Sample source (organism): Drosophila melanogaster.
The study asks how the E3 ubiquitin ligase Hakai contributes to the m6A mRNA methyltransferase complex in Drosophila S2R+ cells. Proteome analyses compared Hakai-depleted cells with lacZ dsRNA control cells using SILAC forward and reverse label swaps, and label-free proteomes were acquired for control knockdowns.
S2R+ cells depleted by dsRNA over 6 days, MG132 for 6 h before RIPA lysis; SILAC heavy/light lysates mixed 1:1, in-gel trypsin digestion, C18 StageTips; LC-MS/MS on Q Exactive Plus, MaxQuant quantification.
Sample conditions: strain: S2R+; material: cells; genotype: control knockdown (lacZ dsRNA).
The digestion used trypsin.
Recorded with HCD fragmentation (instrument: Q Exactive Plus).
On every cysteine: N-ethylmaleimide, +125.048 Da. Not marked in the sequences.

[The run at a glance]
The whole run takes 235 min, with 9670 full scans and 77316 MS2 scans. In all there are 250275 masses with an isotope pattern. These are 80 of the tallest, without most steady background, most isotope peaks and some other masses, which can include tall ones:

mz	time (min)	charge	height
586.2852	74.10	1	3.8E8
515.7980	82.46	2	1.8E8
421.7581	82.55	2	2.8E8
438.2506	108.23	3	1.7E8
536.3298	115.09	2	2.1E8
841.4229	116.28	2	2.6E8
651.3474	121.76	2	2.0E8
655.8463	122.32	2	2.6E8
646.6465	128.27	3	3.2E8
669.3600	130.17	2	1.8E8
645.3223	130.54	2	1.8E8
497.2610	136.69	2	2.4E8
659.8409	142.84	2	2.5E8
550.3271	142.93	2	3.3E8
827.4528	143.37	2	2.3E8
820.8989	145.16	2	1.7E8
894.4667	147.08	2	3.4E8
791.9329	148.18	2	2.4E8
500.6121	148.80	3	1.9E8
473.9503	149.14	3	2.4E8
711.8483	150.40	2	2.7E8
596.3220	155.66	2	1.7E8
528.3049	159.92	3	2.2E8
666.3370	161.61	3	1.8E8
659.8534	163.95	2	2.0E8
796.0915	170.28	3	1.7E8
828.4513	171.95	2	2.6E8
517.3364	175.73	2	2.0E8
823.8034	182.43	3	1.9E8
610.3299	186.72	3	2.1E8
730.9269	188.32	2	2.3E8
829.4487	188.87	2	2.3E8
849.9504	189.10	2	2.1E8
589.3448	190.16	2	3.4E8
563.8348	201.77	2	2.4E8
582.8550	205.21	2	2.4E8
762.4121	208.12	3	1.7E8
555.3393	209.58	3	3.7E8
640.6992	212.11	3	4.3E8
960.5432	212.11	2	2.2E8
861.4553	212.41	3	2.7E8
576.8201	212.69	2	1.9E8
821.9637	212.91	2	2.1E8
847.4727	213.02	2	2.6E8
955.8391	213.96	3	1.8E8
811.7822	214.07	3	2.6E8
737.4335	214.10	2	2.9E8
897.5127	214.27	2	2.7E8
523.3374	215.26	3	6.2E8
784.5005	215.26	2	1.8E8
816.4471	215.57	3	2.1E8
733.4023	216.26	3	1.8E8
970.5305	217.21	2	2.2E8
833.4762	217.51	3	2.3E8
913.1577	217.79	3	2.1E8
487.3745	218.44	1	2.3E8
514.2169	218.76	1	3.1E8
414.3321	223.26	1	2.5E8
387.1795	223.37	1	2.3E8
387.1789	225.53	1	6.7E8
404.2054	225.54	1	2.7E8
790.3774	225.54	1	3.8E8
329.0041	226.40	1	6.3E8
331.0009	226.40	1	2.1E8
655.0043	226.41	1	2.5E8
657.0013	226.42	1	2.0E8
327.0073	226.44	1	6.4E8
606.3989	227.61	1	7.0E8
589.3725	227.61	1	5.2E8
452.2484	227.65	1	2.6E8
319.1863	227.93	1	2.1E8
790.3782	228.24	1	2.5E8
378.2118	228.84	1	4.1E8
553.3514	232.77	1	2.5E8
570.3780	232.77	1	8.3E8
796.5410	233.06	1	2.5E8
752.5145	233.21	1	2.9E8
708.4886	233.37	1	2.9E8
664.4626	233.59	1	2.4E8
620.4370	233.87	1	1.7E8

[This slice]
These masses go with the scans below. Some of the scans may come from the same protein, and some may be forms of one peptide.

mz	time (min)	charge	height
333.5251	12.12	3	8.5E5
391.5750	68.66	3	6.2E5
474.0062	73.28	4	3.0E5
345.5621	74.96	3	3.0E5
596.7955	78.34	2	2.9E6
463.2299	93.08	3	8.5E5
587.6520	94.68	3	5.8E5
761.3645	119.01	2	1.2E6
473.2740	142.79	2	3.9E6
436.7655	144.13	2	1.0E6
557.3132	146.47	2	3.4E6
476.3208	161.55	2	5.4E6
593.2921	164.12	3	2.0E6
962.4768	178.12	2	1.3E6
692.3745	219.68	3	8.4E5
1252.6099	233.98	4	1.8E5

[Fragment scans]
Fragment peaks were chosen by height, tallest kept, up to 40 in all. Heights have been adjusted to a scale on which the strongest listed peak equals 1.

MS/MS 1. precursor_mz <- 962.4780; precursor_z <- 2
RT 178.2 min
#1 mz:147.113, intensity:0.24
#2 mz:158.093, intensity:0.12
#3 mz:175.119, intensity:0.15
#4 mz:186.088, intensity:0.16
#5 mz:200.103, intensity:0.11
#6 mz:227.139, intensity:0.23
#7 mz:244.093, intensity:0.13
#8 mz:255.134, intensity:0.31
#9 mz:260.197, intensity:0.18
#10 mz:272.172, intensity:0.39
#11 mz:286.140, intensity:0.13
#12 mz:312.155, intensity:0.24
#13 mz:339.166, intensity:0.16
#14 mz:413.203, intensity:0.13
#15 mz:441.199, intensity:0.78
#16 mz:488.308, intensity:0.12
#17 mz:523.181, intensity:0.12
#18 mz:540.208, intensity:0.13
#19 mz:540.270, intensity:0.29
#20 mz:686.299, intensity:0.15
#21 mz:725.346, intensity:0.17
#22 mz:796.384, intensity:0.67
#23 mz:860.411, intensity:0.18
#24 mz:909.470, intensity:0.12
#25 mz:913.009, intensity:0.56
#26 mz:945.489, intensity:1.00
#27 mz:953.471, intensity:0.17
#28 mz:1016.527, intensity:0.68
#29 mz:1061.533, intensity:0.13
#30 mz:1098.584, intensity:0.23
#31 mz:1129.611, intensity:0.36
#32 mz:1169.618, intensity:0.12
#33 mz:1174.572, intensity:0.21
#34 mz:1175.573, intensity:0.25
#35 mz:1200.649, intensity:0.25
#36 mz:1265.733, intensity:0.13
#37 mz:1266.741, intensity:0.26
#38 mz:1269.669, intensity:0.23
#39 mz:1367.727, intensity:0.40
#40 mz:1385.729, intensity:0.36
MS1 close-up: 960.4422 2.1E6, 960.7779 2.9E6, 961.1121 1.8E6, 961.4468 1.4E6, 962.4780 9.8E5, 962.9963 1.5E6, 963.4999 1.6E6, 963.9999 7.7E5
Rank 1: QAENNPTASYFNVDILK (fairly high, 90%)
Labelled peaks:
#1 mz:147.113, intensity:0.24, annotation:y1+
#2 mz:158.093, intensity:0.12, annotation:none
#3 mz:175.119, intensity:0.15, annotation:none
#4 mz:186.088, intensity:0.16, annotation:none
#5 mz:200.103, intensity:0.11, annotation:b2+
#6 mz:227.139, intensity:0.23, annotation:none
#7 mz:244.093, intensity:0.13, annotation:none
#8 mz:255.134, intensity:0.31, annotation:none
#9 mz:260.197, intensity:0.18, annotation:y2+
#10 mz:272.172, intensity:0.39, annotation:none
#11 mz:286.140, intensity:0.13, annotation:none
#12 mz:312.155, intensity:0.24, annotation:none
#13 mz:339.166, intensity:0.16, annotation:none
#14 mz:413.203, intensity:0.13, annotation:none
#15 mz:441.199, intensity:0.78, annotation:none
#16 mz:488.308, intensity:0.12, annotation:y4+
#17 mz:523.181, intensity:0.12, annotation:none
#18 mz:540.208, intensity:0.13, annotation:b5-NH3+
#19 mz:540.270, intensity:0.29, annotation:none
#20 mz:686.299, intensity:0.15, annotation:none
#21 mz:725.346, intensity:0.17, annotation:none
#22 mz:796.384, intensity:0.67, annotation:none
#23 mz:860.411, intensity:0.18, annotation:none
#24 mz:909.470, intensity:0.12, annotation:none
#25 mz:913.009, intensity:0.56, annotation:none
#26 mz:945.489, intensity:1.00, annotation:none
#27 mz:953.471, intensity:0.17, annotation:prec-H2O++
#28 mz:1016.527, intensity:0.68, annotation:none
#29 mz:1061.533, intensity:0.13, annotation:none
#30 mz:1098.584, intensity:0.23, annotation:y9+
#31 mz:1129.611, intensity:0.36, annotation:none
#32 mz:1169.618, intensity:0.12, annotation:y10+
#33 mz:1174.572, intensity:0.21, annotation:none
#34 mz:1175.573, intensity:0.25, annotation:none
#35 mz:1200.649, intensity:0.25, annotation:none
#36 mz:1265.733, intensity:0.13, annotation:none
#37 mz:1266.741, intensity:0.26, annotation:none
#38 mz:1269.669, intensity:0.23, annotation:none
#39 mz:1367.727, intensity:0.40, annotation:y12+
#40 mz:1385.729, intensity:0.36, annotation:none

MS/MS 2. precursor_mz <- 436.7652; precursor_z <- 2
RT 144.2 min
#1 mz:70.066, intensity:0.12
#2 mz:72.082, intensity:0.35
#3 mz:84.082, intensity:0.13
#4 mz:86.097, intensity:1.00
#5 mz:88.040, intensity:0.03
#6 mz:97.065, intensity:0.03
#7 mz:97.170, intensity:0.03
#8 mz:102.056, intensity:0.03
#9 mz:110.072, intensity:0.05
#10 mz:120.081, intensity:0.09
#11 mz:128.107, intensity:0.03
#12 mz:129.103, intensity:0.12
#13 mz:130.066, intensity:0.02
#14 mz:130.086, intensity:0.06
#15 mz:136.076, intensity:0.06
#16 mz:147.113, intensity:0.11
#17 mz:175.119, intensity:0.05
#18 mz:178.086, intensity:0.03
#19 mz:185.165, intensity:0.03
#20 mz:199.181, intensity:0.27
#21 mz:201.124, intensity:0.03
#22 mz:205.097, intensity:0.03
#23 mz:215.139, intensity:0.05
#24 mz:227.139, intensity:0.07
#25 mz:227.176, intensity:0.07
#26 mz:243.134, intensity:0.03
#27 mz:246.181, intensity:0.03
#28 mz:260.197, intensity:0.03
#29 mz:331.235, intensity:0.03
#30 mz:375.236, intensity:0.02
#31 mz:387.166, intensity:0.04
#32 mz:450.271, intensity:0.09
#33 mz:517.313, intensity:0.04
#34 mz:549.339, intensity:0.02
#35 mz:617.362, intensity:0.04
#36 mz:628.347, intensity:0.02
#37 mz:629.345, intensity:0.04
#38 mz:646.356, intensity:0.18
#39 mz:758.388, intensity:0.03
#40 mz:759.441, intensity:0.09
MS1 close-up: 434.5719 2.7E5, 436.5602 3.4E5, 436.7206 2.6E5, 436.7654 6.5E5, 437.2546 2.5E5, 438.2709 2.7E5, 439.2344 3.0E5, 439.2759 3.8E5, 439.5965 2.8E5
Rank 1: LLEWALK (high, 99%)
Labelled peaks:
#1 mz:70.066, intensity:0.12, annotation:none
#2 mz:72.082, intensity:0.35, annotation:none
#3 mz:84.082, intensity:0.13, annotation:imm K-NH3
#4 mz:86.097, intensity:1.00, annotation:imm L/I
#5 mz:88.040, intensity:0.03, annotation:none
#6 mz:97.065, intensity:0.03, annotation:none
#7 mz:97.170, intensity:0.03, annotation:none
#8 mz:102.056, intensity:0.03, annotation:imm E
#9 mz:110.072, intensity:0.05, annotation:none
#10 mz:120.081, intensity:0.09, annotation:none
#11 mz:128.107, intensity:0.03, annotation:none
#12 mz:129.103, intensity:0.12, annotation:y1-H2O+
#13 mz:130.066, intensity:0.02, annotation:none
#14 mz:130.086, intensity:0.06, annotation:y1-NH3+
#15 mz:136.076, intensity:0.06, annotation:none
#16 mz:147.113, intensity:0.11, annotation:y1+
#17 mz:175.119, intensity:0.05, annotation:none
#18 mz:178.086, intensity:0.03, annotation:none
#19 mz:185.165, intensity:0.03, annotation:none
#20 mz:199.181, intensity:0.27, annotation:a2+
#21 mz:201.124, intensity:0.03, annotation:none
#22 mz:205.097, intensity:0.03, annotation:none
#23 mz:215.139, intensity:0.05, annotation:internal-LE-CO
#24 mz:227.139, intensity:0.07, annotation:none
#25 mz:227.176, intensity:0.07, annotation:b2+
#26 mz:243.134, intensity:0.03, annotation:internal-LE
#27 mz:246.181, intensity:0.03, annotation:none
#28 mz:260.197, intensity:0.03, annotation:y2+
#29 mz:331.235, intensity:0.03, annotation:y3+
#30 mz:375.236, intensity:0.02, annotation:none
#31 mz:387.166, intensity:0.04, annotation:internal-EWA
#32 mz:450.271, intensity:0.09, annotation:none
#33 mz:517.313, intensity:0.04, annotation:y4+
#34 mz:549.339, intensity:0.02, annotation:none
#35 mz:617.362, intensity:0.04, annotation:none
#36 mz:628.347, intensity:0.02, annotation:y5-H2O+
#37 mz:629.345, intensity:0.04, annotation:none
#38 mz:646.356, intensity:0.18, annotation:y5+
#39 mz:758.388, intensity:0.03, annotation:none
#40 mz:759.441, intensity:0.09, annotation:y6+

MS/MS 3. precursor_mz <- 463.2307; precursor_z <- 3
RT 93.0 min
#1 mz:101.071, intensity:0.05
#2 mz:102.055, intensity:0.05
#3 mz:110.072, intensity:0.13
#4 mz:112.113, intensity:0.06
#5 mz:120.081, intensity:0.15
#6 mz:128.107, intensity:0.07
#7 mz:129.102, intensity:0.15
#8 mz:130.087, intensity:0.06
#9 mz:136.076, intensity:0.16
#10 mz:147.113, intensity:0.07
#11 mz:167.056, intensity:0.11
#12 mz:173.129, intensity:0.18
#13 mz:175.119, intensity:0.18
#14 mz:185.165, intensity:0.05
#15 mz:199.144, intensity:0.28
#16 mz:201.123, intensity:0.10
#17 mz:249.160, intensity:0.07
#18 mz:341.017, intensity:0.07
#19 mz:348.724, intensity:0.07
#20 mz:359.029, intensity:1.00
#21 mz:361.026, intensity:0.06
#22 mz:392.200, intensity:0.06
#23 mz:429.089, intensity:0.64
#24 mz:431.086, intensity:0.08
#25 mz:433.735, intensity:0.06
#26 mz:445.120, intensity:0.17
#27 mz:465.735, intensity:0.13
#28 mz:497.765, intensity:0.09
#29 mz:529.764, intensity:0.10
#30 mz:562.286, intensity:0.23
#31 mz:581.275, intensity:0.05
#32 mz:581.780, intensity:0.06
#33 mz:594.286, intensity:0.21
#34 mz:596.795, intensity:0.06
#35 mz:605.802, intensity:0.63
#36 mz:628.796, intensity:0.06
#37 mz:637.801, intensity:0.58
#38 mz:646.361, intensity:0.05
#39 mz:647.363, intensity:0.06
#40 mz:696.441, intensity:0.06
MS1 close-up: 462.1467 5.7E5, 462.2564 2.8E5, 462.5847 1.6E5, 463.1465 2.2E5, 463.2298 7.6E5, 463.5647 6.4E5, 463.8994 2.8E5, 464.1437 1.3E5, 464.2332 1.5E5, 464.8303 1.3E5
Rank 1: ISEQFSAM[+15.9949]FRR (high, 99%)
Labelled peaks:
#1 mz:101.071, intensity:0.05, annotation:imm Q
#2 mz:102.055, intensity:0.05, annotation:imm E
#3 mz:110.072, intensity:0.13, annotation:none
#4 mz:112.113, intensity:0.06, annotation:none
#5 mz:120.081, intensity:0.15, annotation:imm F
#6 mz:128.107, intensity:0.07, annotation:none
#7 mz:129.102, intensity:0.15, annotation:none
#8 mz:130.087, intensity:0.06, annotation:none
#9 mz:136.076, intensity:0.16, annotation:none
#10 mz:147.113, intensity:0.07, annotation:none
#11 mz:167.056, intensity:0.11, annotation:none
#12 mz:173.129, intensity:0.18, annotation:a2+
#13 mz:175.119, intensity:0.18, annotation:y1+
#14 mz:185.165, intensity:0.05, annotation:none
#15 mz:199.144, intensity:0.28, annotation:none
#16 mz:201.123, intensity:0.10, annotation:b2+
#17 mz:249.160, intensity:0.07, annotation:none
#18 mz:341.017, intensity:0.07, annotation:none
#19 mz:348.724, intensity:0.07, annotation:none
#20 mz:359.029, intensity:1.00, annotation:none
#21 mz:361.026, intensity:0.06, annotation:none
#22 mz:392.200, intensity:0.06, annotation:y6++
#23 mz:429.089, intensity:0.64, annotation:none
#24 mz:431.086, intensity:0.08, annotation:none
#25 mz:433.735, intensity:0.06, annotation:y7-CH4SO++
#26 mz:445.120, intensity:0.17, annotation:none
#27 mz:465.735, intensity:0.13, annotation:y7++
#28 mz:497.765, intensity:0.09, annotation:y8-CH4SO++
#29 mz:529.764, intensity:0.10, annotation:y8++
#30 mz:562.286, intensity:0.23, annotation:y9-CH4SO++
#31 mz:581.275, intensity:0.05, annotation:none
#32 mz:581.780, intensity:0.06, annotation:none
#33 mz:594.286, intensity:0.21, annotation:y9++
#34 mz:596.795, intensity:0.06, annotation:none
#35 mz:605.802, intensity:0.63, annotation:y10-CH4SO++
#36 mz:628.796, intensity:0.06, annotation:y10-H2O++
#37 mz:637.801, intensity:0.58, annotation:y10++
#38 mz:646.361, intensity:0.05, annotation:none
#39 mz:647.363, intensity:0.06, annotation:none
#40 mz:696.441, intensity:0.06, annotation:none

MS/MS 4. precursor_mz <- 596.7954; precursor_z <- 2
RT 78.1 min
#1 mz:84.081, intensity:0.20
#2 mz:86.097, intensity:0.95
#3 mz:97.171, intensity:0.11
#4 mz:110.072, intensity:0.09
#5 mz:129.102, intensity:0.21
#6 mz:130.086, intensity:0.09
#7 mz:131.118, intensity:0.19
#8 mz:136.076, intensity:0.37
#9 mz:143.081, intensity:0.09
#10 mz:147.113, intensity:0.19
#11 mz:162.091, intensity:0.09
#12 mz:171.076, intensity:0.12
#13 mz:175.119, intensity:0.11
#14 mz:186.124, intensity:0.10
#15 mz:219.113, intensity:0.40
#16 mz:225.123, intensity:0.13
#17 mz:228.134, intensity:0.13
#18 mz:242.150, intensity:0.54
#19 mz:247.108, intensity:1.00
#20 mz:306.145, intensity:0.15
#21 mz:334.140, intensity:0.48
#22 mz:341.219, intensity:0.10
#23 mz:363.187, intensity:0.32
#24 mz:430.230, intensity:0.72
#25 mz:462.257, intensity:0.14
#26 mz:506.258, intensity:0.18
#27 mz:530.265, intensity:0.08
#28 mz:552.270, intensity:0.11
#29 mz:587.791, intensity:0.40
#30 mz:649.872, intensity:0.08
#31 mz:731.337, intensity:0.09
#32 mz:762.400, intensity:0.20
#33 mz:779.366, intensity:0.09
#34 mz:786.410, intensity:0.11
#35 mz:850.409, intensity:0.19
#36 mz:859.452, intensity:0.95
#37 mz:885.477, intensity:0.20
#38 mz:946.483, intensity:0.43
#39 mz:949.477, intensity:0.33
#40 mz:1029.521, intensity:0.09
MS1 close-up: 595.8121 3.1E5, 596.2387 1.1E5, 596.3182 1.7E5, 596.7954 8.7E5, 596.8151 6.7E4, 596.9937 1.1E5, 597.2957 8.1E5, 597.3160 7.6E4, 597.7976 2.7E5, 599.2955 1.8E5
Rank 1: unknown

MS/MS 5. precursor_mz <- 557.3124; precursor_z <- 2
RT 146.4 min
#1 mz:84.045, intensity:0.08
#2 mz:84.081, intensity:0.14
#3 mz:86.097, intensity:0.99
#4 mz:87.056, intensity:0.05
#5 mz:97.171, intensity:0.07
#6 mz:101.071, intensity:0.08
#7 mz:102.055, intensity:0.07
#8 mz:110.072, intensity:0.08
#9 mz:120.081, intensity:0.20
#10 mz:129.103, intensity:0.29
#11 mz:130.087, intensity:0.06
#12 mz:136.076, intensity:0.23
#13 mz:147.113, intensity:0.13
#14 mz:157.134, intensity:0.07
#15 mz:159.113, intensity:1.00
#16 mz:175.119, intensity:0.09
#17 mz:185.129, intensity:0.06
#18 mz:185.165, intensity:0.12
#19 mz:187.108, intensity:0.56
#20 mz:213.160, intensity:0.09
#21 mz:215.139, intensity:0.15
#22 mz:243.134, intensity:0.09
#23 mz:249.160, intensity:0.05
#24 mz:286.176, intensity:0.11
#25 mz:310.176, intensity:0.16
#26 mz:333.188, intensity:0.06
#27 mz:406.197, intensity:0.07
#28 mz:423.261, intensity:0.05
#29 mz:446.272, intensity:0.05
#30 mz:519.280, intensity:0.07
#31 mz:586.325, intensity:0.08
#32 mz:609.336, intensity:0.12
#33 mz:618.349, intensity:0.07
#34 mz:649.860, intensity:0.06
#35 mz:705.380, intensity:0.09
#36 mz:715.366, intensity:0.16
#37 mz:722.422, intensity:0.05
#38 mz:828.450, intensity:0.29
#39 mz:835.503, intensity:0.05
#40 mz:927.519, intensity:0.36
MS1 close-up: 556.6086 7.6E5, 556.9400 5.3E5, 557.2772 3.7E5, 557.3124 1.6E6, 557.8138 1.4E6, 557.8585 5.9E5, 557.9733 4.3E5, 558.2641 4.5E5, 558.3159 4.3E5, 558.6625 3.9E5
Rank 1: SVVLEYLYK (high, 99%)
Labelled peaks:
#1 mz:84.045, intensity:0.08, annotation:imm E-H2O
#2 mz:84.081, intensity:0.14, annotation:imm K-NH3
#3 mz:86.097, intensity:0.99, annotation:imm L/I
#4 mz:87.056, intensity:0.05, annotation:none
#5 mz:97.171, intensity:0.07, annotation:none
#6 mz:101.071, intensity:0.08, annotation:none
#7 mz:102.055, intensity:0.07, annotation:imm E
#8 mz:110.072, intensity:0.08, annotation:none
#9 mz:120.081, intensity:0.20, annotation:none
#10 mz:129.103, intensity:0.29, annotation:y1-H2O+
#11 mz:130.087, intensity:0.06, annotation:y1-NH3+
#12 mz:136.076, intensity:0.23, annotation:imm Y
#13 mz:147.113, intensity:0.13, annotation:y1+
#14 mz:157.134, intensity:0.07, annotation:none
#15 mz:159.113, intensity:1.00, annotation:a2+
#16 mz:175.119, intensity:0.09, annotation:none
#17 mz:185.129, intensity:0.06, annotation:none
#18 mz:185.165, intensity:0.12, annotation:internal-VL-CO
#19 mz:187.108, intensity:0.56, annotation:b2+
#20 mz:213.160, intensity:0.09, annotation:internal-VL
#21 mz:215.139, intensity:0.15, annotation:internal-LE-CO
#22 mz:243.134, intensity:0.09, annotation:internal-LE
#23 mz:249.160, intensity:0.05, annotation:none
#24 mz:286.176, intensity:0.11, annotation:b3+
#25 mz:310.176, intensity:0.16, annotation:y2+
#26 mz:333.188, intensity:0.06, annotation:none
#27 mz:406.197, intensity:0.07, annotation:internal-LEY
#28 mz:423.261, intensity:0.05, annotation:y3+
#29 mz:446.272, intensity:0.05, annotation:none
#30 mz:519.280, intensity:0.07, annotation:internal-LEYL
#31 mz:586.325, intensity:0.08, annotation:y4+
#32 mz:609.336, intensity:0.12, annotation:none
#33 mz:618.349, intensity:0.07, annotation:none
#34 mz:649.860, intensity:0.06, annotation:none
#35 mz:705.380, intensity:0.09, annotation:none
#36 mz:715.366, intensity:0.16, annotation:y5+
#37 mz:722.422, intensity:0.05, annotation:none
#38 mz:828.450, intensity:0.29, annotation:y6+
#39 mz:835.503, intensity:0.05, annotation:none
#40 mz:927.519, intensity:0.36, annotation:y7+

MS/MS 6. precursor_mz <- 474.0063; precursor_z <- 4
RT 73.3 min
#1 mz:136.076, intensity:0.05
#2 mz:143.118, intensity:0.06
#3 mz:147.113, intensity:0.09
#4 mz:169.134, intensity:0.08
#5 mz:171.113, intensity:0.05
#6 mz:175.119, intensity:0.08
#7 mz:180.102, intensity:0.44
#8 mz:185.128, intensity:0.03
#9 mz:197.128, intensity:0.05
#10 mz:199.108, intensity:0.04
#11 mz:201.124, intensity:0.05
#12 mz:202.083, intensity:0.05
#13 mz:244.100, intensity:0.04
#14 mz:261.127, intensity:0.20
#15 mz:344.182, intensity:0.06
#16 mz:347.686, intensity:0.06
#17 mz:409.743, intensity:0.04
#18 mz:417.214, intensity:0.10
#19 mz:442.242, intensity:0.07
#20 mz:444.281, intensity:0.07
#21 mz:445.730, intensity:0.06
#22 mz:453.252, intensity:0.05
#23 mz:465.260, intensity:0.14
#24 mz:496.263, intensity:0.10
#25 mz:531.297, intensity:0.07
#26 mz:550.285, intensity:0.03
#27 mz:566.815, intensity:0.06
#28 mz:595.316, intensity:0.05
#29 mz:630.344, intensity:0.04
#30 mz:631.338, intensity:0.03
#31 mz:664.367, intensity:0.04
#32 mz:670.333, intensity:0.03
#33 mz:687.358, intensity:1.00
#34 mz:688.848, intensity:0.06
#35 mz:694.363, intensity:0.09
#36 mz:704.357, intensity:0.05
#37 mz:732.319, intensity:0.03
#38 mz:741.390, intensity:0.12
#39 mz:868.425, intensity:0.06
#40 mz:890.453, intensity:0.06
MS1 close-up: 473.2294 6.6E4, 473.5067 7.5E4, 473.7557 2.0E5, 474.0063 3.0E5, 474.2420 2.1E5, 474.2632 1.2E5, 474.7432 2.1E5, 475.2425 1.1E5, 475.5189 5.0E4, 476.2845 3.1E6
Rank 1: KLNAQADIAVSSPTPSHR as its M+1 isotope (medium, 75%)
Labelled peaks:
#1 mz:136.076, intensity:0.05, annotation:none
#2 mz:143.118, intensity:0.06, annotation:none
#3 mz:147.113, intensity:0.09, annotation:none
#4 mz:169.134, intensity:0.08, annotation:none
#5 mz:171.113, intensity:0.05, annotation:none
#6 mz:175.119, intensity:0.08, annotation:y1+
#7 mz:180.102, intensity:0.44, annotation:none
#8 mz:185.128, intensity:0.03, annotation:none
#9 mz:197.128, intensity:0.05, annotation:none
#10 mz:199.108, intensity:0.04, annotation:none
#11 mz:201.124, intensity:0.05, annotation:none
#12 mz:202.083, intensity:0.05, annotation:none
#13 mz:244.100, intensity:0.04, annotation:none
#14 mz:261.127, intensity:0.20, annotation:none
#15 mz:344.182, intensity:0.06, annotation:none
#16 mz:347.686, intensity:0.06, annotation:y6++
#17 mz:409.743, intensity:0.04, annotation:none
#18 mz:417.214, intensity:0.10, annotation:none
#19 mz:442.242, intensity:0.07, annotation:none
#20 mz:444.281, intensity:0.07, annotation:none
#21 mz:445.730, intensity:0.06, annotation:none
#22 mz:453.252, intensity:0.05, annotation:none
#23 mz:465.260, intensity:0.14, annotation:none
#24 mz:496.263, intensity:0.10, annotation:y4+
#25 mz:531.297, intensity:0.07, annotation:none
#26 mz:550.285, intensity:0.03, annotation:none
#27 mz:566.815, intensity:0.06, annotation:none
#28 mz:595.316, intensity:0.05, annotation:none
#29 mz:630.344, intensity:0.04, annotation:none
#30 mz:631.338, intensity:0.03, annotation:prec+++
#31 mz:664.367, intensity:0.04, annotation:none
#32 mz:670.333, intensity:0.03, annotation:none
#33 mz:687.358, intensity:1.00, annotation:none
#34 mz:688.848, intensity:0.06, annotation:none
#35 mz:694.363, intensity:0.09, annotation:y6+
#36 mz:704.357, intensity:0.05, annotation:none
#37 mz:732.319, intensity:0.03, annotation:none
#38 mz:741.390, intensity:0.12, annotation:b7+
#39 mz:868.425, intensity:0.06, annotation:y8+
#40 mz:890.453, intensity:0.06, annotation:none

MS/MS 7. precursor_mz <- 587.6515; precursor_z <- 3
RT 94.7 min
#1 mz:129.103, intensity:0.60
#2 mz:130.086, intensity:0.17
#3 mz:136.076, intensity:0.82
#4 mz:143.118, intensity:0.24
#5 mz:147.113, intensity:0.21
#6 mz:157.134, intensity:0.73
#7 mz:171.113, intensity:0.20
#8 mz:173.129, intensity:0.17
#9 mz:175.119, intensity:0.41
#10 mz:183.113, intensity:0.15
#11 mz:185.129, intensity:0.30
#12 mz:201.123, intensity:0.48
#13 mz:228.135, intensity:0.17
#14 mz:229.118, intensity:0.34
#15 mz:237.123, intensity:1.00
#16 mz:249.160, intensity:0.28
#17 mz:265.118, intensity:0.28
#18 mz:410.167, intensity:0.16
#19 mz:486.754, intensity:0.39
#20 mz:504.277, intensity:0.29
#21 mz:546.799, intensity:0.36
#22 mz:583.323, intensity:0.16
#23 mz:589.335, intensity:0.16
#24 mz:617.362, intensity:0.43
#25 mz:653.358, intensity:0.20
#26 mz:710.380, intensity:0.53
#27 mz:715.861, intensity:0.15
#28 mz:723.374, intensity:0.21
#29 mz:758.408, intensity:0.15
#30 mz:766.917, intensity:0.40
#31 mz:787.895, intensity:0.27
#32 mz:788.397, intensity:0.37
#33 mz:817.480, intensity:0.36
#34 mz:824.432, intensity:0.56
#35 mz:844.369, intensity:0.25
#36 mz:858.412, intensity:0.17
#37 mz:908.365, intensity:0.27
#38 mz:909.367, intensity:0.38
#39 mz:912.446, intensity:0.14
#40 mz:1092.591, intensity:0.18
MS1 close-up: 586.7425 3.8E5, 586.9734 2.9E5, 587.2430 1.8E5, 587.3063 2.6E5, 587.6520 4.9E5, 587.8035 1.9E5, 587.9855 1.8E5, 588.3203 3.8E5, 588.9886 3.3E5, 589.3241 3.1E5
Rank 1: IDINNVAGHVERPGAAK (fairly high, 90%)
Labelled peaks:
#1 mz:129.103, intensity:0.60, annotation:y1-H2O+
#2 mz:130.086, intensity:0.17, annotation:y1-NH3+
#3 mz:136.076, intensity:0.82, annotation:none
#4 mz:143.118, intensity:0.24, annotation:none
#5 mz:147.113, intensity:0.21, annotation:y1+
#6 mz:157.134, intensity:0.73, annotation:none
#7 mz:171.113, intensity:0.20, annotation:none
#8 mz:173.129, intensity:0.17, annotation:none
#9 mz:175.119, intensity:0.41, annotation:none
#10 mz:183.113, intensity:0.15, annotation:none
#11 mz:185.129, intensity:0.30, annotation:none
#12 mz:201.123, intensity:0.48, annotation:a2+
#13 mz:228.135, intensity:0.17, annotation:internal-VAG
#14 mz:229.118, intensity:0.34, annotation:b2+
#15 mz:237.123, intensity:1.00, annotation:none
#16 mz:249.160, intensity:0.28, annotation:none
#17 mz:265.118, intensity:0.28, annotation:none
#18 mz:410.167, intensity:0.16, annotation:none
#19 mz:486.754, intensity:0.39, annotation:none
#20 mz:504.277, intensity:0.29, annotation:none
#21 mz:546.799, intensity:0.36, annotation:y11++
#22 mz:583.323, intensity:0.16, annotation:none
#23 mz:589.335, intensity:0.16, annotation:none
#24 mz:617.362, intensity:0.43, annotation:none
#25 mz:653.358, intensity:0.20, annotation:y13++
#26 mz:710.380, intensity:0.53, annotation:y14++
#27 mz:715.861, intensity:0.15, annotation:none
#28 mz:723.374, intensity:0.21, annotation:b7-NH3+
#29 mz:758.408, intensity:0.15, annotation:y15-NH3++
#30 mz:766.917, intensity:0.40, annotation:y15++
#31 mz:787.895, intensity:0.27, annotation:none
#32 mz:788.397, intensity:0.37, annotation:none
#33 mz:817.480, intensity:0.36, annotation:none
#34 mz:824.432, intensity:0.56, annotation:y16++
#35 mz:844.369, intensity:0.25, annotation:none
#36 mz:858.412, intensity:0.17, annotation:none
#37 mz:908.365, intensity:0.27, annotation:none
#38 mz:909.367, intensity:0.38, annotation:none
#39 mz:912.446, intensity:0.14, annotation:none
#40 mz:1092.591, intensity:0.18, annotation:y11+

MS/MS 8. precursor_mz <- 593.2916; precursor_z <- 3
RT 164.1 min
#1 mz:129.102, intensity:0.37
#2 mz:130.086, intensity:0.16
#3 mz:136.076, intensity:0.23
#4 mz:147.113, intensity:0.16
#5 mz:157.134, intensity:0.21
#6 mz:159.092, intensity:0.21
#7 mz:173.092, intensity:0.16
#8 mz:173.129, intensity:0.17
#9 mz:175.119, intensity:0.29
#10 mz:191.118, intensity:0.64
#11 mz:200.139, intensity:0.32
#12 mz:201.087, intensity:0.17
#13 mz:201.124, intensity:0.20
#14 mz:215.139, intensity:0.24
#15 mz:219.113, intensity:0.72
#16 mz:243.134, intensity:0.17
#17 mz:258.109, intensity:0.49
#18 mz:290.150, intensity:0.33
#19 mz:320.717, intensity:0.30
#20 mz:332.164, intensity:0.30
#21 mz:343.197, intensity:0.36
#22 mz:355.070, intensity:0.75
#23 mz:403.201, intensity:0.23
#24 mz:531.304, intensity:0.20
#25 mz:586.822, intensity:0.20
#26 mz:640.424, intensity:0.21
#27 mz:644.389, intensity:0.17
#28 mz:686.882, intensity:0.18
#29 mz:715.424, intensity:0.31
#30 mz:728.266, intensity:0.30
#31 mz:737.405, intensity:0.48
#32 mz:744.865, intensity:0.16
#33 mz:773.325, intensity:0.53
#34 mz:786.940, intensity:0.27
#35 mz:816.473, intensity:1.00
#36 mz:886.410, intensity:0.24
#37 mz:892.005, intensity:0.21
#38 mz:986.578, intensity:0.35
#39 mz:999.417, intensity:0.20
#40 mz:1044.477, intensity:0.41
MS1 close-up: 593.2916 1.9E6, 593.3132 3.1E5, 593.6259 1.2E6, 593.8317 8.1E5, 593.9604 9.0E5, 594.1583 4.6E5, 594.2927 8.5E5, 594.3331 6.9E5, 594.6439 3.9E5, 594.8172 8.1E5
Rank 1: no peptide assigned

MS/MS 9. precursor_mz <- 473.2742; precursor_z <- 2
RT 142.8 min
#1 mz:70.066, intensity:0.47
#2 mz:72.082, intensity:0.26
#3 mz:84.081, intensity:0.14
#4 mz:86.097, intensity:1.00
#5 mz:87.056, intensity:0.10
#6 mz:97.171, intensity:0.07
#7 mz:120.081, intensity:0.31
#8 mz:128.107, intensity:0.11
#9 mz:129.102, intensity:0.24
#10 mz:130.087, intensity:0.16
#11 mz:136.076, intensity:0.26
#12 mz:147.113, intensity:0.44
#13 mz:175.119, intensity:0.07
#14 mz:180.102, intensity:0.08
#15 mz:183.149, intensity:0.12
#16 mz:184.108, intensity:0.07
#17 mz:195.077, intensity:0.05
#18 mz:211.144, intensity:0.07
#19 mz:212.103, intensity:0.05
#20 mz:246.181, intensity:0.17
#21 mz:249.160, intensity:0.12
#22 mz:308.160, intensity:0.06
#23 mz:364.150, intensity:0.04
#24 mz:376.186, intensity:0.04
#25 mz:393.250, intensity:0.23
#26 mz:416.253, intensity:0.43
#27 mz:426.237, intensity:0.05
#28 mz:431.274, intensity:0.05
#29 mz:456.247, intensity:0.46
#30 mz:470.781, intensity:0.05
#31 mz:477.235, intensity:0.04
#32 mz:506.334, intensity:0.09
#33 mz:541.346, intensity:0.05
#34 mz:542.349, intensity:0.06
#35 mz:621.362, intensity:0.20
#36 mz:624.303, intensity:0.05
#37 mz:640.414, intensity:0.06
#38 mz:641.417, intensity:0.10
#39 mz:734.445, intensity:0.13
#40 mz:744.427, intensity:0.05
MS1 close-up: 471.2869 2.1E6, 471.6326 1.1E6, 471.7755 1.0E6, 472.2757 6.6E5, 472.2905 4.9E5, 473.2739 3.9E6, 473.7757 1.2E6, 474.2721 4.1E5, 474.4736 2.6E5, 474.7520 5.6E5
Rank 1: NPIDIFVK (high, 99%)
Labelled peaks:
#1 mz:70.066, intensity:0.47, annotation:imm P
#2 mz:72.082, intensity:0.26, annotation:imm V
#3 mz:84.081, intensity:0.14, annotation:imm K-NH3
#4 mz:86.097, intensity:1.00, annotation:imm L/I
#5 mz:87.056, intensity:0.10, annotation:a1+
#6 mz:97.171, intensity:0.07, annotation:none
#7 mz:120.081, intensity:0.31, annotation:imm F
#8 mz:128.107, intensity:0.11, annotation:none
#9 mz:129.102, intensity:0.24, annotation:y1-H2O+
#10 mz:130.087, intensity:0.16, annotation:y1-NH3+
#11 mz:136.076, intensity:0.26, annotation:none
#12 mz:147.113, intensity:0.44, annotation:y1+
#13 mz:175.119, intensity:0.07, annotation:none
#14 mz:180.102, intensity:0.08, annotation:none
#15 mz:183.149, intensity:0.12, annotation:internal-PI-CO
#16 mz:184.108, intensity:0.07, annotation:a2+
#17 mz:195.077, intensity:0.05, annotation:b2-NH3+
#18 mz:211.144, intensity:0.07, annotation:internal-PI
#19 mz:212.103, intensity:0.05, annotation:b2+
#20 mz:246.181, intensity:0.17, annotation:y2+
#21 mz:249.160, intensity:0.12, annotation:none
#22 mz:308.160, intensity:0.06, annotation:b3-NH3+
#23 mz:364.150, intensity:0.04, annotation:none
#24 mz:376.186, intensity:0.04, annotation:internal-DIF
#25 mz:393.250, intensity:0.23, annotation:y3+
#26 mz:416.253, intensity:0.43, annotation:y7++
#27 mz:426.237, intensity:0.05, annotation:none
#28 mz:431.274, intensity:0.05, annotation:none
#29 mz:456.247, intensity:0.46, annotation:none
#30 mz:470.781, intensity:0.05, annotation:none
#31 mz:477.235, intensity:0.04, annotation:none
#32 mz:506.334, intensity:0.09, annotation:y4+
#33 mz:541.346, intensity:0.05, annotation:none
#34 mz:542.349, intensity:0.06, annotation:none
#35 mz:621.362, intensity:0.20, annotation:y5+
#36 mz:624.303, intensity:0.05, annotation:none
#37 mz:640.414, intensity:0.06, annotation:none
#38 mz:641.417, intensity:0.10, annotation:none
#39 mz:734.445, intensity:0.13, annotation:y6+
#40 mz:744.427, intensity:0.05, annotation:none

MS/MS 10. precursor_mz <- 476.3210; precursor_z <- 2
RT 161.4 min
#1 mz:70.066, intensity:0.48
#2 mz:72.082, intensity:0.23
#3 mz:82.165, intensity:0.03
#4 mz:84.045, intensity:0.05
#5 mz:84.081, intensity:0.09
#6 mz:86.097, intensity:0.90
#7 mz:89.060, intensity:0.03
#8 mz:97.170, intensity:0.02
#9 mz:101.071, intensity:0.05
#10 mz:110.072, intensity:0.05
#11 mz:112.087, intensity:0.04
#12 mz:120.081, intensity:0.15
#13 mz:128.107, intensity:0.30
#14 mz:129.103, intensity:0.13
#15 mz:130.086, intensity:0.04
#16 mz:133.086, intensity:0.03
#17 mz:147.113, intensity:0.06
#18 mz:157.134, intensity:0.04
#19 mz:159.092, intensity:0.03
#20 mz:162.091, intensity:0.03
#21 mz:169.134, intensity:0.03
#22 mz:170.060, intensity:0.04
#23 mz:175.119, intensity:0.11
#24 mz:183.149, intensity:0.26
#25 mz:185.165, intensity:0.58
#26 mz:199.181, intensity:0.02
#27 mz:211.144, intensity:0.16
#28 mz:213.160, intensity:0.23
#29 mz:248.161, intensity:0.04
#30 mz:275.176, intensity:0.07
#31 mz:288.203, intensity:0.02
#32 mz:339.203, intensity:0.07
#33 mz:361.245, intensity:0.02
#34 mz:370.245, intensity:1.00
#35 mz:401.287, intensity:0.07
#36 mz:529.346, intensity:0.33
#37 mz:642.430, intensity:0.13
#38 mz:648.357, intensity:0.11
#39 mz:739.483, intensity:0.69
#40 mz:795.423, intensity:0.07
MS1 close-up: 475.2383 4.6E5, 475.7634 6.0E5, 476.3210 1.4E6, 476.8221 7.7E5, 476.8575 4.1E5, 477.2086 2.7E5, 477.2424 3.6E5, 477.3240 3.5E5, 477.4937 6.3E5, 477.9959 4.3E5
Rank 1: IVPLQLLR (high, 99%)
Labelled peaks:
#1 mz:70.066, intensity:0.48, annotation:imm P
#2 mz:72.082, intensity:0.23, annotation:imm V
#3 mz:82.165, intensity:0.03, annotation:none
#4 mz:84.045, intensity:0.05, annotation:imm Q-NH3
#5 mz:84.081, intensity:0.09, annotation:none
#6 mz:86.097, intensity:0.90, annotation:imm L/I
#7 mz:89.060, intensity:0.03, annotation:none
#8 mz:97.170, intensity:0.02, annotation:none
#9 mz:101.071, intensity:0.05, annotation:imm Q
#10 mz:110.072, intensity:0.05, annotation:none
#11 mz:112.087, intensity:0.04, annotation:imm R-NH3
#12 mz:120.081, intensity:0.15, annotation:none
#13 mz:128.107, intensity:0.30, annotation:none
#14 mz:129.103, intensity:0.13, annotation:none
#15 mz:130.086, intensity:0.04, annotation:none
#16 mz:133.086, intensity:0.03, annotation:none
#17 mz:147.113, intensity:0.06, annotation:none
#18 mz:157.134, intensity:0.04, annotation:none
#19 mz:159.092, intensity:0.03, annotation:none
#20 mz:162.091, intensity:0.03, annotation:none
#21 mz:169.134, intensity:0.03, annotation:none
#22 mz:170.060, intensity:0.04, annotation:none
#23 mz:175.119, intensity:0.11, annotation:y1+
#24 mz:183.149, intensity:0.26, annotation:internal-PL-CO
#25 mz:185.165, intensity:0.58, annotation:a2+
#26 mz:199.181, intensity:0.02, annotation:none
#27 mz:211.144, intensity:0.16, annotation:internal-PL
#28 mz:213.160, intensity:0.23, annotation:b2+
#29 mz:248.161, intensity:0.04, annotation:none
#30 mz:275.176, intensity:0.07, annotation:none
#31 mz:288.203, intensity:0.02, annotation:y2+
#32 mz:339.203, intensity:0.07, annotation:internal-PLQ
#33 mz:361.245, intensity:0.02, annotation:none
#34 mz:370.245, intensity:1.00, annotation:y6++
#35 mz:401.287, intensity:0.07, annotation:y3+
#36 mz:529.346, intensity:0.33, annotation:y4+
#37 mz:642.430, intensity:0.13, annotation:y5+
#38 mz:648.357, intensity:0.11, annotation:none
#39 mz:739.483, intensity:0.69, annotation:y6+
#40 mz:795.423, intensity:0.07, annotation:none

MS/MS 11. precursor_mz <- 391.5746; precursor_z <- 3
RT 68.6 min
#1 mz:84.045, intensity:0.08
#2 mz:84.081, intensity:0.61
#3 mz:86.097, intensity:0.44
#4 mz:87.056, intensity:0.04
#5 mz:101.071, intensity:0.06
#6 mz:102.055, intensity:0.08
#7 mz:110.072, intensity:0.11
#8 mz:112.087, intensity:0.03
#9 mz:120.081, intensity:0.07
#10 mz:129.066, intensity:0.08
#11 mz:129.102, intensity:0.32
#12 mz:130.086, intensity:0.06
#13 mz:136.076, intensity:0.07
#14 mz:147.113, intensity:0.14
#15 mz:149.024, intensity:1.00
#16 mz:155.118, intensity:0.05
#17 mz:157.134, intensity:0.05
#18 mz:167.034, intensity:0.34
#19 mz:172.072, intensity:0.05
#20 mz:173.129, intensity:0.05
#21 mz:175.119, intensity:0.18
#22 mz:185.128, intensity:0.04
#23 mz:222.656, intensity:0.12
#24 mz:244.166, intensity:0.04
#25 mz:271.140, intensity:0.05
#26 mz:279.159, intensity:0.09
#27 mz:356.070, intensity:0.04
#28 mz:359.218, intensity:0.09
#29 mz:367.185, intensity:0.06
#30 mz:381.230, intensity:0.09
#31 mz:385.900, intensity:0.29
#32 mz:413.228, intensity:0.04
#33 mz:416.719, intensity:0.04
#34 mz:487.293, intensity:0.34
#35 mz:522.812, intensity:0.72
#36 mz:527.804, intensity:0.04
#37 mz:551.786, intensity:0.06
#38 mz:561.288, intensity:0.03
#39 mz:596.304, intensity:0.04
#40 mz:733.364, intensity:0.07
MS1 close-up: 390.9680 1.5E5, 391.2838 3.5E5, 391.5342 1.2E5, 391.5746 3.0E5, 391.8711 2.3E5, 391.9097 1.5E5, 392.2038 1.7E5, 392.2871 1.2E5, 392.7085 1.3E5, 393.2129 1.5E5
Rank 1: KASISIEIRR (fairly high, 90%)
Labelled peaks:
#1 mz:84.045, intensity:0.08, annotation:imm E-H2O
#2 mz:84.081, intensity:0.61, annotation:imm K-NH3
#3 mz:86.097, intensity:0.44, annotation:imm L/I
#4 mz:87.056, intensity:0.04, annotation:none
#5 mz:101.071, intensity:0.06, annotation:none
#6 mz:102.055, intensity:0.08, annotation:imm E
#7 mz:110.072, intensity:0.11, annotation:none
#8 mz:112.087, intensity:0.03, annotation:imm R-NH3
#9 mz:120.081, intensity:0.07, annotation:none
#10 mz:129.066, intensity:0.08, annotation:none
#11 mz:129.102, intensity:0.32, annotation:none
#12 mz:130.086, intensity:0.06, annotation:none
#13 mz:136.076, intensity:0.07, annotation:none
#14 mz:147.113, intensity:0.14, annotation:none
#15 mz:149.024, intensity:1.00, annotation:none
#16 mz:155.118, intensity:0.05, annotation:none
#17 mz:157.134, intensity:0.05, annotation:none
#18 mz:167.034, intensity:0.34, annotation:none
#19 mz:172.072, intensity:0.05, annotation:none
#20 mz:173.129, intensity:0.05, annotation:none
#21 mz:175.119, intensity:0.18, annotation:y1+
#22 mz:185.128, intensity:0.04, annotation:none
#23 mz:222.656, intensity:0.12, annotation:y3++
#24 mz:244.166, intensity:0.04, annotation:none
#25 mz:271.140, intensity:0.05, annotation:none
#26 mz:279.159, intensity:0.09, annotation:none
#27 mz:356.070, intensity:0.04, annotation:none
#28 mz:359.218, intensity:0.09, annotation:none
#29 mz:367.185, intensity:0.06, annotation:none
#30 mz:381.230, intensity:0.09, annotation:none
#31 mz:385.900, intensity:0.29, annotation:prec-NH3+++
#32 mz:413.228, intensity:0.04, annotation:none
#33 mz:416.719, intensity:0.04, annotation:none
#34 mz:487.293, intensity:0.34, annotation:b5+
#35 mz:522.812, intensity:0.72, annotation:y9++
#36 mz:527.804, intensity:0.04, annotation:none
#37 mz:551.786, intensity:0.06, annotation:none
#38 mz:561.288, intensity:0.03, annotation:none
#39 mz:596.304, intensity:0.04, annotation:none
#40 mz:733.364, intensity:0.07, annotation:none

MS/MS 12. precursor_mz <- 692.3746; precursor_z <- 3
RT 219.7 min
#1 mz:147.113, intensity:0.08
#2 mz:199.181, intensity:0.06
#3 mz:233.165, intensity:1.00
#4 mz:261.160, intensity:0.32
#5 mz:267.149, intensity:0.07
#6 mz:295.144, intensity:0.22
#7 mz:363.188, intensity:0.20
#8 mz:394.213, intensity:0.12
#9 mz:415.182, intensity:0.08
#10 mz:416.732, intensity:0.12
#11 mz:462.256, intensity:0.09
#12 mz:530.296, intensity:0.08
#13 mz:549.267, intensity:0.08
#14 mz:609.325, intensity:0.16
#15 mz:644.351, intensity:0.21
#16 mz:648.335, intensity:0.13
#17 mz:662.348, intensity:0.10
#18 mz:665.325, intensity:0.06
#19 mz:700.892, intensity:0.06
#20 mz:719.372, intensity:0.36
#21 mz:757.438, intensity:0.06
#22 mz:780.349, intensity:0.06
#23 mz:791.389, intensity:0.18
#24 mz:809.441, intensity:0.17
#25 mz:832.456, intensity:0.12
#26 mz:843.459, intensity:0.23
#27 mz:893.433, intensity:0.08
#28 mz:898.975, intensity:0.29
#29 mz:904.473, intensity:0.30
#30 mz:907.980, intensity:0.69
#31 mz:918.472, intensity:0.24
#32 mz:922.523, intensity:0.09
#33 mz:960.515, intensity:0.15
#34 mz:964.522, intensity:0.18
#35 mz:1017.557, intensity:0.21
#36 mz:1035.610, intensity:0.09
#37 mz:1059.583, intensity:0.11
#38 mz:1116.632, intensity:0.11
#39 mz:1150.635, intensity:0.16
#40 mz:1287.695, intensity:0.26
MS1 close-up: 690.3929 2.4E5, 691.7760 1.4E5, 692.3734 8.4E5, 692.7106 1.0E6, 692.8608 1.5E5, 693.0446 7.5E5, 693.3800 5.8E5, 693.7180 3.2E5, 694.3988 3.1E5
Rank 1: FLEGDLIHDLLSIFVSEK (high, 99%)
Labelled peaks:
#1 mz:147.113, intensity:0.08, annotation:y1+
#2 mz:199.181, intensity:0.06, annotation:none
#3 mz:233.165, intensity:1.00, annotation:a2+
#4 mz:261.160, intensity:0.32, annotation:b2+
#5 mz:267.149, intensity:0.07, annotation:none
#6 mz:295.144, intensity:0.22, annotation:none
#7 mz:363.188, intensity:0.20, annotation:y3+
#8 mz:394.213, intensity:0.12, annotation:none
#9 mz:415.182, intensity:0.08, annotation:internal-LEGD
#10 mz:416.732, intensity:0.12, annotation:none
#11 mz:462.256, intensity:0.09, annotation:y4+
#12 mz:530.296, intensity:0.08, annotation:none
#13 mz:549.267, intensity:0.08, annotation:none
#14 mz:609.325, intensity:0.16, annotation:y5+
#15 mz:644.351, intensity:0.21, annotation:y11++
#16 mz:648.335, intensity:0.13, annotation:none
#17 mz:662.348, intensity:0.10, annotation:none
#18 mz:665.325, intensity:0.06, annotation:none
#19 mz:700.892, intensity:0.06, annotation:y12++
#20 mz:719.372, intensity:0.36, annotation:none
#21 mz:757.438, intensity:0.06, annotation:y13++
#22 mz:780.349, intensity:0.06, annotation:none
#23 mz:791.389, intensity:0.18, annotation:none
#24 mz:809.441, intensity:0.17, annotation:y7+
#25 mz:832.456, intensity:0.12, annotation:none
#26 mz:843.459, intensity:0.23, annotation:y15++
#27 mz:893.433, intensity:0.08, annotation:none
#28 mz:898.975, intensity:0.29, annotation:y16-H2O++
#29 mz:904.473, intensity:0.30, annotation:none
#30 mz:907.980, intensity:0.69, annotation:y16++
#31 mz:918.472, intensity:0.24, annotation:none
#32 mz:922.523, intensity:0.09, annotation:y8+
#33 mz:960.515, intensity:0.15, annotation:none
#34 mz:964.522, intensity:0.18, annotation:y17++
#35 mz:1017.557, intensity:0.21, annotation:none
#36 mz:1035.610, intensity:0.09, annotation:y9+
#37 mz:1059.583, intensity:0.11, annotation:none
#38 mz:1116.632, intensity:0.11, annotation:none
#39 mz:1150.635, intensity:0.16, annotation:y10+
#40 mz:1287.695, intensity:0.26, annotation:y11+

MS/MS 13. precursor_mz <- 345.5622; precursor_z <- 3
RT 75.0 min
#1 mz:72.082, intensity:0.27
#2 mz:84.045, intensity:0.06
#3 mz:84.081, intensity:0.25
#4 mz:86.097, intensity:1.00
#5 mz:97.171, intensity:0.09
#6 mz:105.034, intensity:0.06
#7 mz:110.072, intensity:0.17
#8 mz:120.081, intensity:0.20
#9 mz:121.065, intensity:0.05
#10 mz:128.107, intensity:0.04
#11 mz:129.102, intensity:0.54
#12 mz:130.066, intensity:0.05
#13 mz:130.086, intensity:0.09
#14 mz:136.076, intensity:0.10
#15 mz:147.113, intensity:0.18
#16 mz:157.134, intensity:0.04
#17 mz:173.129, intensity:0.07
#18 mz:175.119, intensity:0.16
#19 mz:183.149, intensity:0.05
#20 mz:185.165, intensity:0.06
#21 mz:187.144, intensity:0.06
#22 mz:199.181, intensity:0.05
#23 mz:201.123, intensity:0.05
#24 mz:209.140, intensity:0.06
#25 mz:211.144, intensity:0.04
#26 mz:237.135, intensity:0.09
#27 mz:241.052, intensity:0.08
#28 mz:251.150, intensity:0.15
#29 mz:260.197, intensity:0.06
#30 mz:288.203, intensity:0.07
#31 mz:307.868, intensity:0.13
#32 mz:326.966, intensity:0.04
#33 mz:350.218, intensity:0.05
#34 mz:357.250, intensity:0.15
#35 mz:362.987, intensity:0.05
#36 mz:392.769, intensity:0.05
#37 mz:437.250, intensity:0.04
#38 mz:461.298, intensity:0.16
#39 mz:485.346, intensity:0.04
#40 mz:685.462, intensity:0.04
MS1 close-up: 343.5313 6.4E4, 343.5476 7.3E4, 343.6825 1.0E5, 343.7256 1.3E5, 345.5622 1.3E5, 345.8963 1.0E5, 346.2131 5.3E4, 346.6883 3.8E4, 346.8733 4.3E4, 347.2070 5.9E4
Rank 1: IHVSIKPLK (high, 99%)
Labelled peaks:
#1 mz:72.082, intensity:0.27, annotation:imm V
#2 mz:84.045, intensity:0.06, annotation:none
#3 mz:84.081, intensity:0.25, annotation:imm K-NH3
#4 mz:86.097, intensity:1.00, annotation:imm L/I
#5 mz:97.171, intensity:0.09, annotation:none
#6 mz:105.034, intensity:0.06, annotation:none
#7 mz:110.072, intensity:0.17, annotation:imm H
#8 mz:120.081, intensity:0.20, annotation:none
#9 mz:121.065, intensity:0.05, annotation:none
#10 mz:128.107, intensity:0.04, annotation:none
#11 mz:129.102, intensity:0.54, annotation:y1-H2O+
#12 mz:130.066, intensity:0.05, annotation:none
#13 mz:130.086, intensity:0.09, annotation:y1-NH3+
#14 mz:136.076, intensity:0.10, annotation:none
#15 mz:147.113, intensity:0.18, annotation:y1+
#16 mz:157.134, intensity:0.04, annotation:none
#17 mz:173.129, intensity:0.07, annotation:internal-SI-CO
#18 mz:175.119, intensity:0.16, annotation:none
#19 mz:183.149, intensity:0.05, annotation:internal-PL-CO
#20 mz:185.165, intensity:0.06, annotation:none
#21 mz:187.144, intensity:0.06, annotation:none
#22 mz:199.181, intensity:0.05, annotation:none
#23 mz:201.123, intensity:0.05, annotation:internal-SI
#24 mz:209.140, intensity:0.06, annotation:internal-HV-CO
#25 mz:211.144, intensity:0.04, annotation:internal-PL
#26 mz:237.135, intensity:0.09, annotation:internal-HV
#27 mz:241.052, intensity:0.08, annotation:none
#28 mz:251.150, intensity:0.15, annotation:b2+
#29 mz:260.197, intensity:0.06, annotation:y2+
#30 mz:288.203, intensity:0.07, annotation:none
#31 mz:307.868, intensity:0.13, annotation:y8+++
#32 mz:326.966, intensity:0.04, annotation:none
#33 mz:350.218, intensity:0.05, annotation:b3+
#34 mz:357.250, intensity:0.15, annotation:y3+
#35 mz:362.987, intensity:0.05, annotation:none
#36 mz:392.769, intensity:0.05, annotation:y7++
#37 mz:437.250, intensity:0.04, annotation:b4+
#38 mz:461.298, intensity:0.16, annotation:y8++
#39 mz:485.346, intensity:0.04, annotation:y4+
#40 mz:685.462, intensity:0.04, annotation:y6+

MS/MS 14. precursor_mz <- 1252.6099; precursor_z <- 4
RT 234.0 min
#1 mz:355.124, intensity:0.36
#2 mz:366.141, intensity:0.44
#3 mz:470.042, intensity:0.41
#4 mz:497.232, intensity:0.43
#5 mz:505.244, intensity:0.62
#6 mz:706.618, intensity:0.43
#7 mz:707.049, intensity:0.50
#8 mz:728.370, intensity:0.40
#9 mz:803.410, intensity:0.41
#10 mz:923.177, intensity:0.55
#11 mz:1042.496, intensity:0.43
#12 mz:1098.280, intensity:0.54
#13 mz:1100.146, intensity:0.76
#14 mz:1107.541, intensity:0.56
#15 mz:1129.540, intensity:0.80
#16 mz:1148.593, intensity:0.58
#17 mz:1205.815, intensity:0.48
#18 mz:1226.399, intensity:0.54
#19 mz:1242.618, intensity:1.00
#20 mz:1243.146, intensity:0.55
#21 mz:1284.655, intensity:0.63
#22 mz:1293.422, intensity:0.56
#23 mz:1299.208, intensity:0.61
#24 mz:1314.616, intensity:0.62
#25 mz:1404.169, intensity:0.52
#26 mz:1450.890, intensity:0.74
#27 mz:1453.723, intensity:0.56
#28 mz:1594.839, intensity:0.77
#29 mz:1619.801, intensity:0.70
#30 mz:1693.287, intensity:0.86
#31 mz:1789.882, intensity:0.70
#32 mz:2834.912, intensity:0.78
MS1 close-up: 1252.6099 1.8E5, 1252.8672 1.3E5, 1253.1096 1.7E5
Rank 1: no confident match

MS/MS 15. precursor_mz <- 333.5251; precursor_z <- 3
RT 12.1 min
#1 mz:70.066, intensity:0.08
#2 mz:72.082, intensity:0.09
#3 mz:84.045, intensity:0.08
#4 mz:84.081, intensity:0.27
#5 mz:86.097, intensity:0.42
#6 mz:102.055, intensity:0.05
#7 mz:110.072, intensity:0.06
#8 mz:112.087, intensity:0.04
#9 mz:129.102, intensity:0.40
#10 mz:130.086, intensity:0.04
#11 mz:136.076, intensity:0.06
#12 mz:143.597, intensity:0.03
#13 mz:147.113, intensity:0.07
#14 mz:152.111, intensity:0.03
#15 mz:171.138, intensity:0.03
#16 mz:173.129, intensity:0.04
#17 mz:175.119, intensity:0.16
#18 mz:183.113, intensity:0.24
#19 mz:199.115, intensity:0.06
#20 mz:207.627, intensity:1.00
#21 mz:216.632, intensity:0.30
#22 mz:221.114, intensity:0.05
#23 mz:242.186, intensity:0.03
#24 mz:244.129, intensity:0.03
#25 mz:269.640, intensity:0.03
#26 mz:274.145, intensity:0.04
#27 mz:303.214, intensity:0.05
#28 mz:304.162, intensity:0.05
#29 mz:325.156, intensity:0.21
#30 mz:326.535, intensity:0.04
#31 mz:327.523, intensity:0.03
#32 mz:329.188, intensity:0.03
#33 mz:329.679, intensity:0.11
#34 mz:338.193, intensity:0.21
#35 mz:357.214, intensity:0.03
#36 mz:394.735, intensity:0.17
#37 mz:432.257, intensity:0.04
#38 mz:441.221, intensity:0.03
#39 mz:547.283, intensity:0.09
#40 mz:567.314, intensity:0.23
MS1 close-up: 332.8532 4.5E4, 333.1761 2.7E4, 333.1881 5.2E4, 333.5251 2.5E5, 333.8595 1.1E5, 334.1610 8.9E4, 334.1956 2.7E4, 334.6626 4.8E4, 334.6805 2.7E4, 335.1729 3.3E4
Rank 1: not identified

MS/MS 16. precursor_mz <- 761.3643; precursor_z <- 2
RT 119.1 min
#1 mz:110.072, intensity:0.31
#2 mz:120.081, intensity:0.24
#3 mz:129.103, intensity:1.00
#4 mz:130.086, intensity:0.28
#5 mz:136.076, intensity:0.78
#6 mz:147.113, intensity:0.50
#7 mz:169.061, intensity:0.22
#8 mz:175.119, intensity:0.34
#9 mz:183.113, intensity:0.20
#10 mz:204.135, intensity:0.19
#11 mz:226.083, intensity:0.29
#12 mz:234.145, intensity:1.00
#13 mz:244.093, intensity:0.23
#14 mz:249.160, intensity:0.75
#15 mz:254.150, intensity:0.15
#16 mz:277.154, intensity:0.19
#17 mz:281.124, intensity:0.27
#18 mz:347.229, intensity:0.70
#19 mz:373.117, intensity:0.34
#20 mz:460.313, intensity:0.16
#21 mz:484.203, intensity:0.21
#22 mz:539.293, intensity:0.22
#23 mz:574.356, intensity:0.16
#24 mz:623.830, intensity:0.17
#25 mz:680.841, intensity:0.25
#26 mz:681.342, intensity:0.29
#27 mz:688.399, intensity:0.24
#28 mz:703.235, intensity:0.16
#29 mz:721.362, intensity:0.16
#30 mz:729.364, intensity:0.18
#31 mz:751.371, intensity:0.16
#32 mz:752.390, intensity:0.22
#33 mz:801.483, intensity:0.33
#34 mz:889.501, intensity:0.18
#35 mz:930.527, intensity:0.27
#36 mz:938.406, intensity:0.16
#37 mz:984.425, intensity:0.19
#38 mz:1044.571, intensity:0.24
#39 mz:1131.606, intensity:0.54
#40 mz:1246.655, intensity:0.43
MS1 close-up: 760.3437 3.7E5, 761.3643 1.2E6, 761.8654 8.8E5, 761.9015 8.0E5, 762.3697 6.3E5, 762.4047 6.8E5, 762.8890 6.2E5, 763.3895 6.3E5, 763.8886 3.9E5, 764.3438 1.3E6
Rank 1: no confident match

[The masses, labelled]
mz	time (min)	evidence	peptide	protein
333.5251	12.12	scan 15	unlabelled	-
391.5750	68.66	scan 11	KASISIEIRR	PNUTS
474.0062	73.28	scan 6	KLNAQADIAVSSPTPSHR as its M+1 isotope (uncertain)	enok, if the peptide is right
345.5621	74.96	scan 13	IHVSIKPLK	Sgip1
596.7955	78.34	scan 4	unlabelled	-
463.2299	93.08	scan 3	ISEQFSAM[+15.9949]FRR	betaTub60D
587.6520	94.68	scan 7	IDINNVAGHVERPGAAK	PNUTS
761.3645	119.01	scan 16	unlabelled	-
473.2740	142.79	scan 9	NPIDIFVK	enok
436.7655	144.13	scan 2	LLEWALK	Rnb
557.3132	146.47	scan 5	SVVLEYLYK	enok
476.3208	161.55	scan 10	IVPLQLLR	PNUTS
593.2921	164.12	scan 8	unlabelled	-
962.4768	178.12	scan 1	QAENNPTASYFNVDILK	Sgip1
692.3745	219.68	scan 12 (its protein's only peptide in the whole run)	FLEGDLIHDLLSIFVSEK	eIF3m (rests on one peptide)
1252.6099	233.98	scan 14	unlabelled	-

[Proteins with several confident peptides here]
- Scans 1 and 13: 2 peptides of AT02057p (Sgip1, Q6AWD5). These scans cover residues 718-726 and 1026-1042 of its 1220 residues.
- Scans 5 and 9: 2 peptides of histone acetyltransferase (enok, Q9W1A9). These scans cover residues 520-527 and 900-908 of its 2291 residues. Scan 6 may belong here too.
- Scans 7, 10 and 11: 3 peptides of PNUTSDm protein (PNUTS, Q70HU3). These scans cover residues 4-11, 466-475 and 547-563 of its 1135 residues.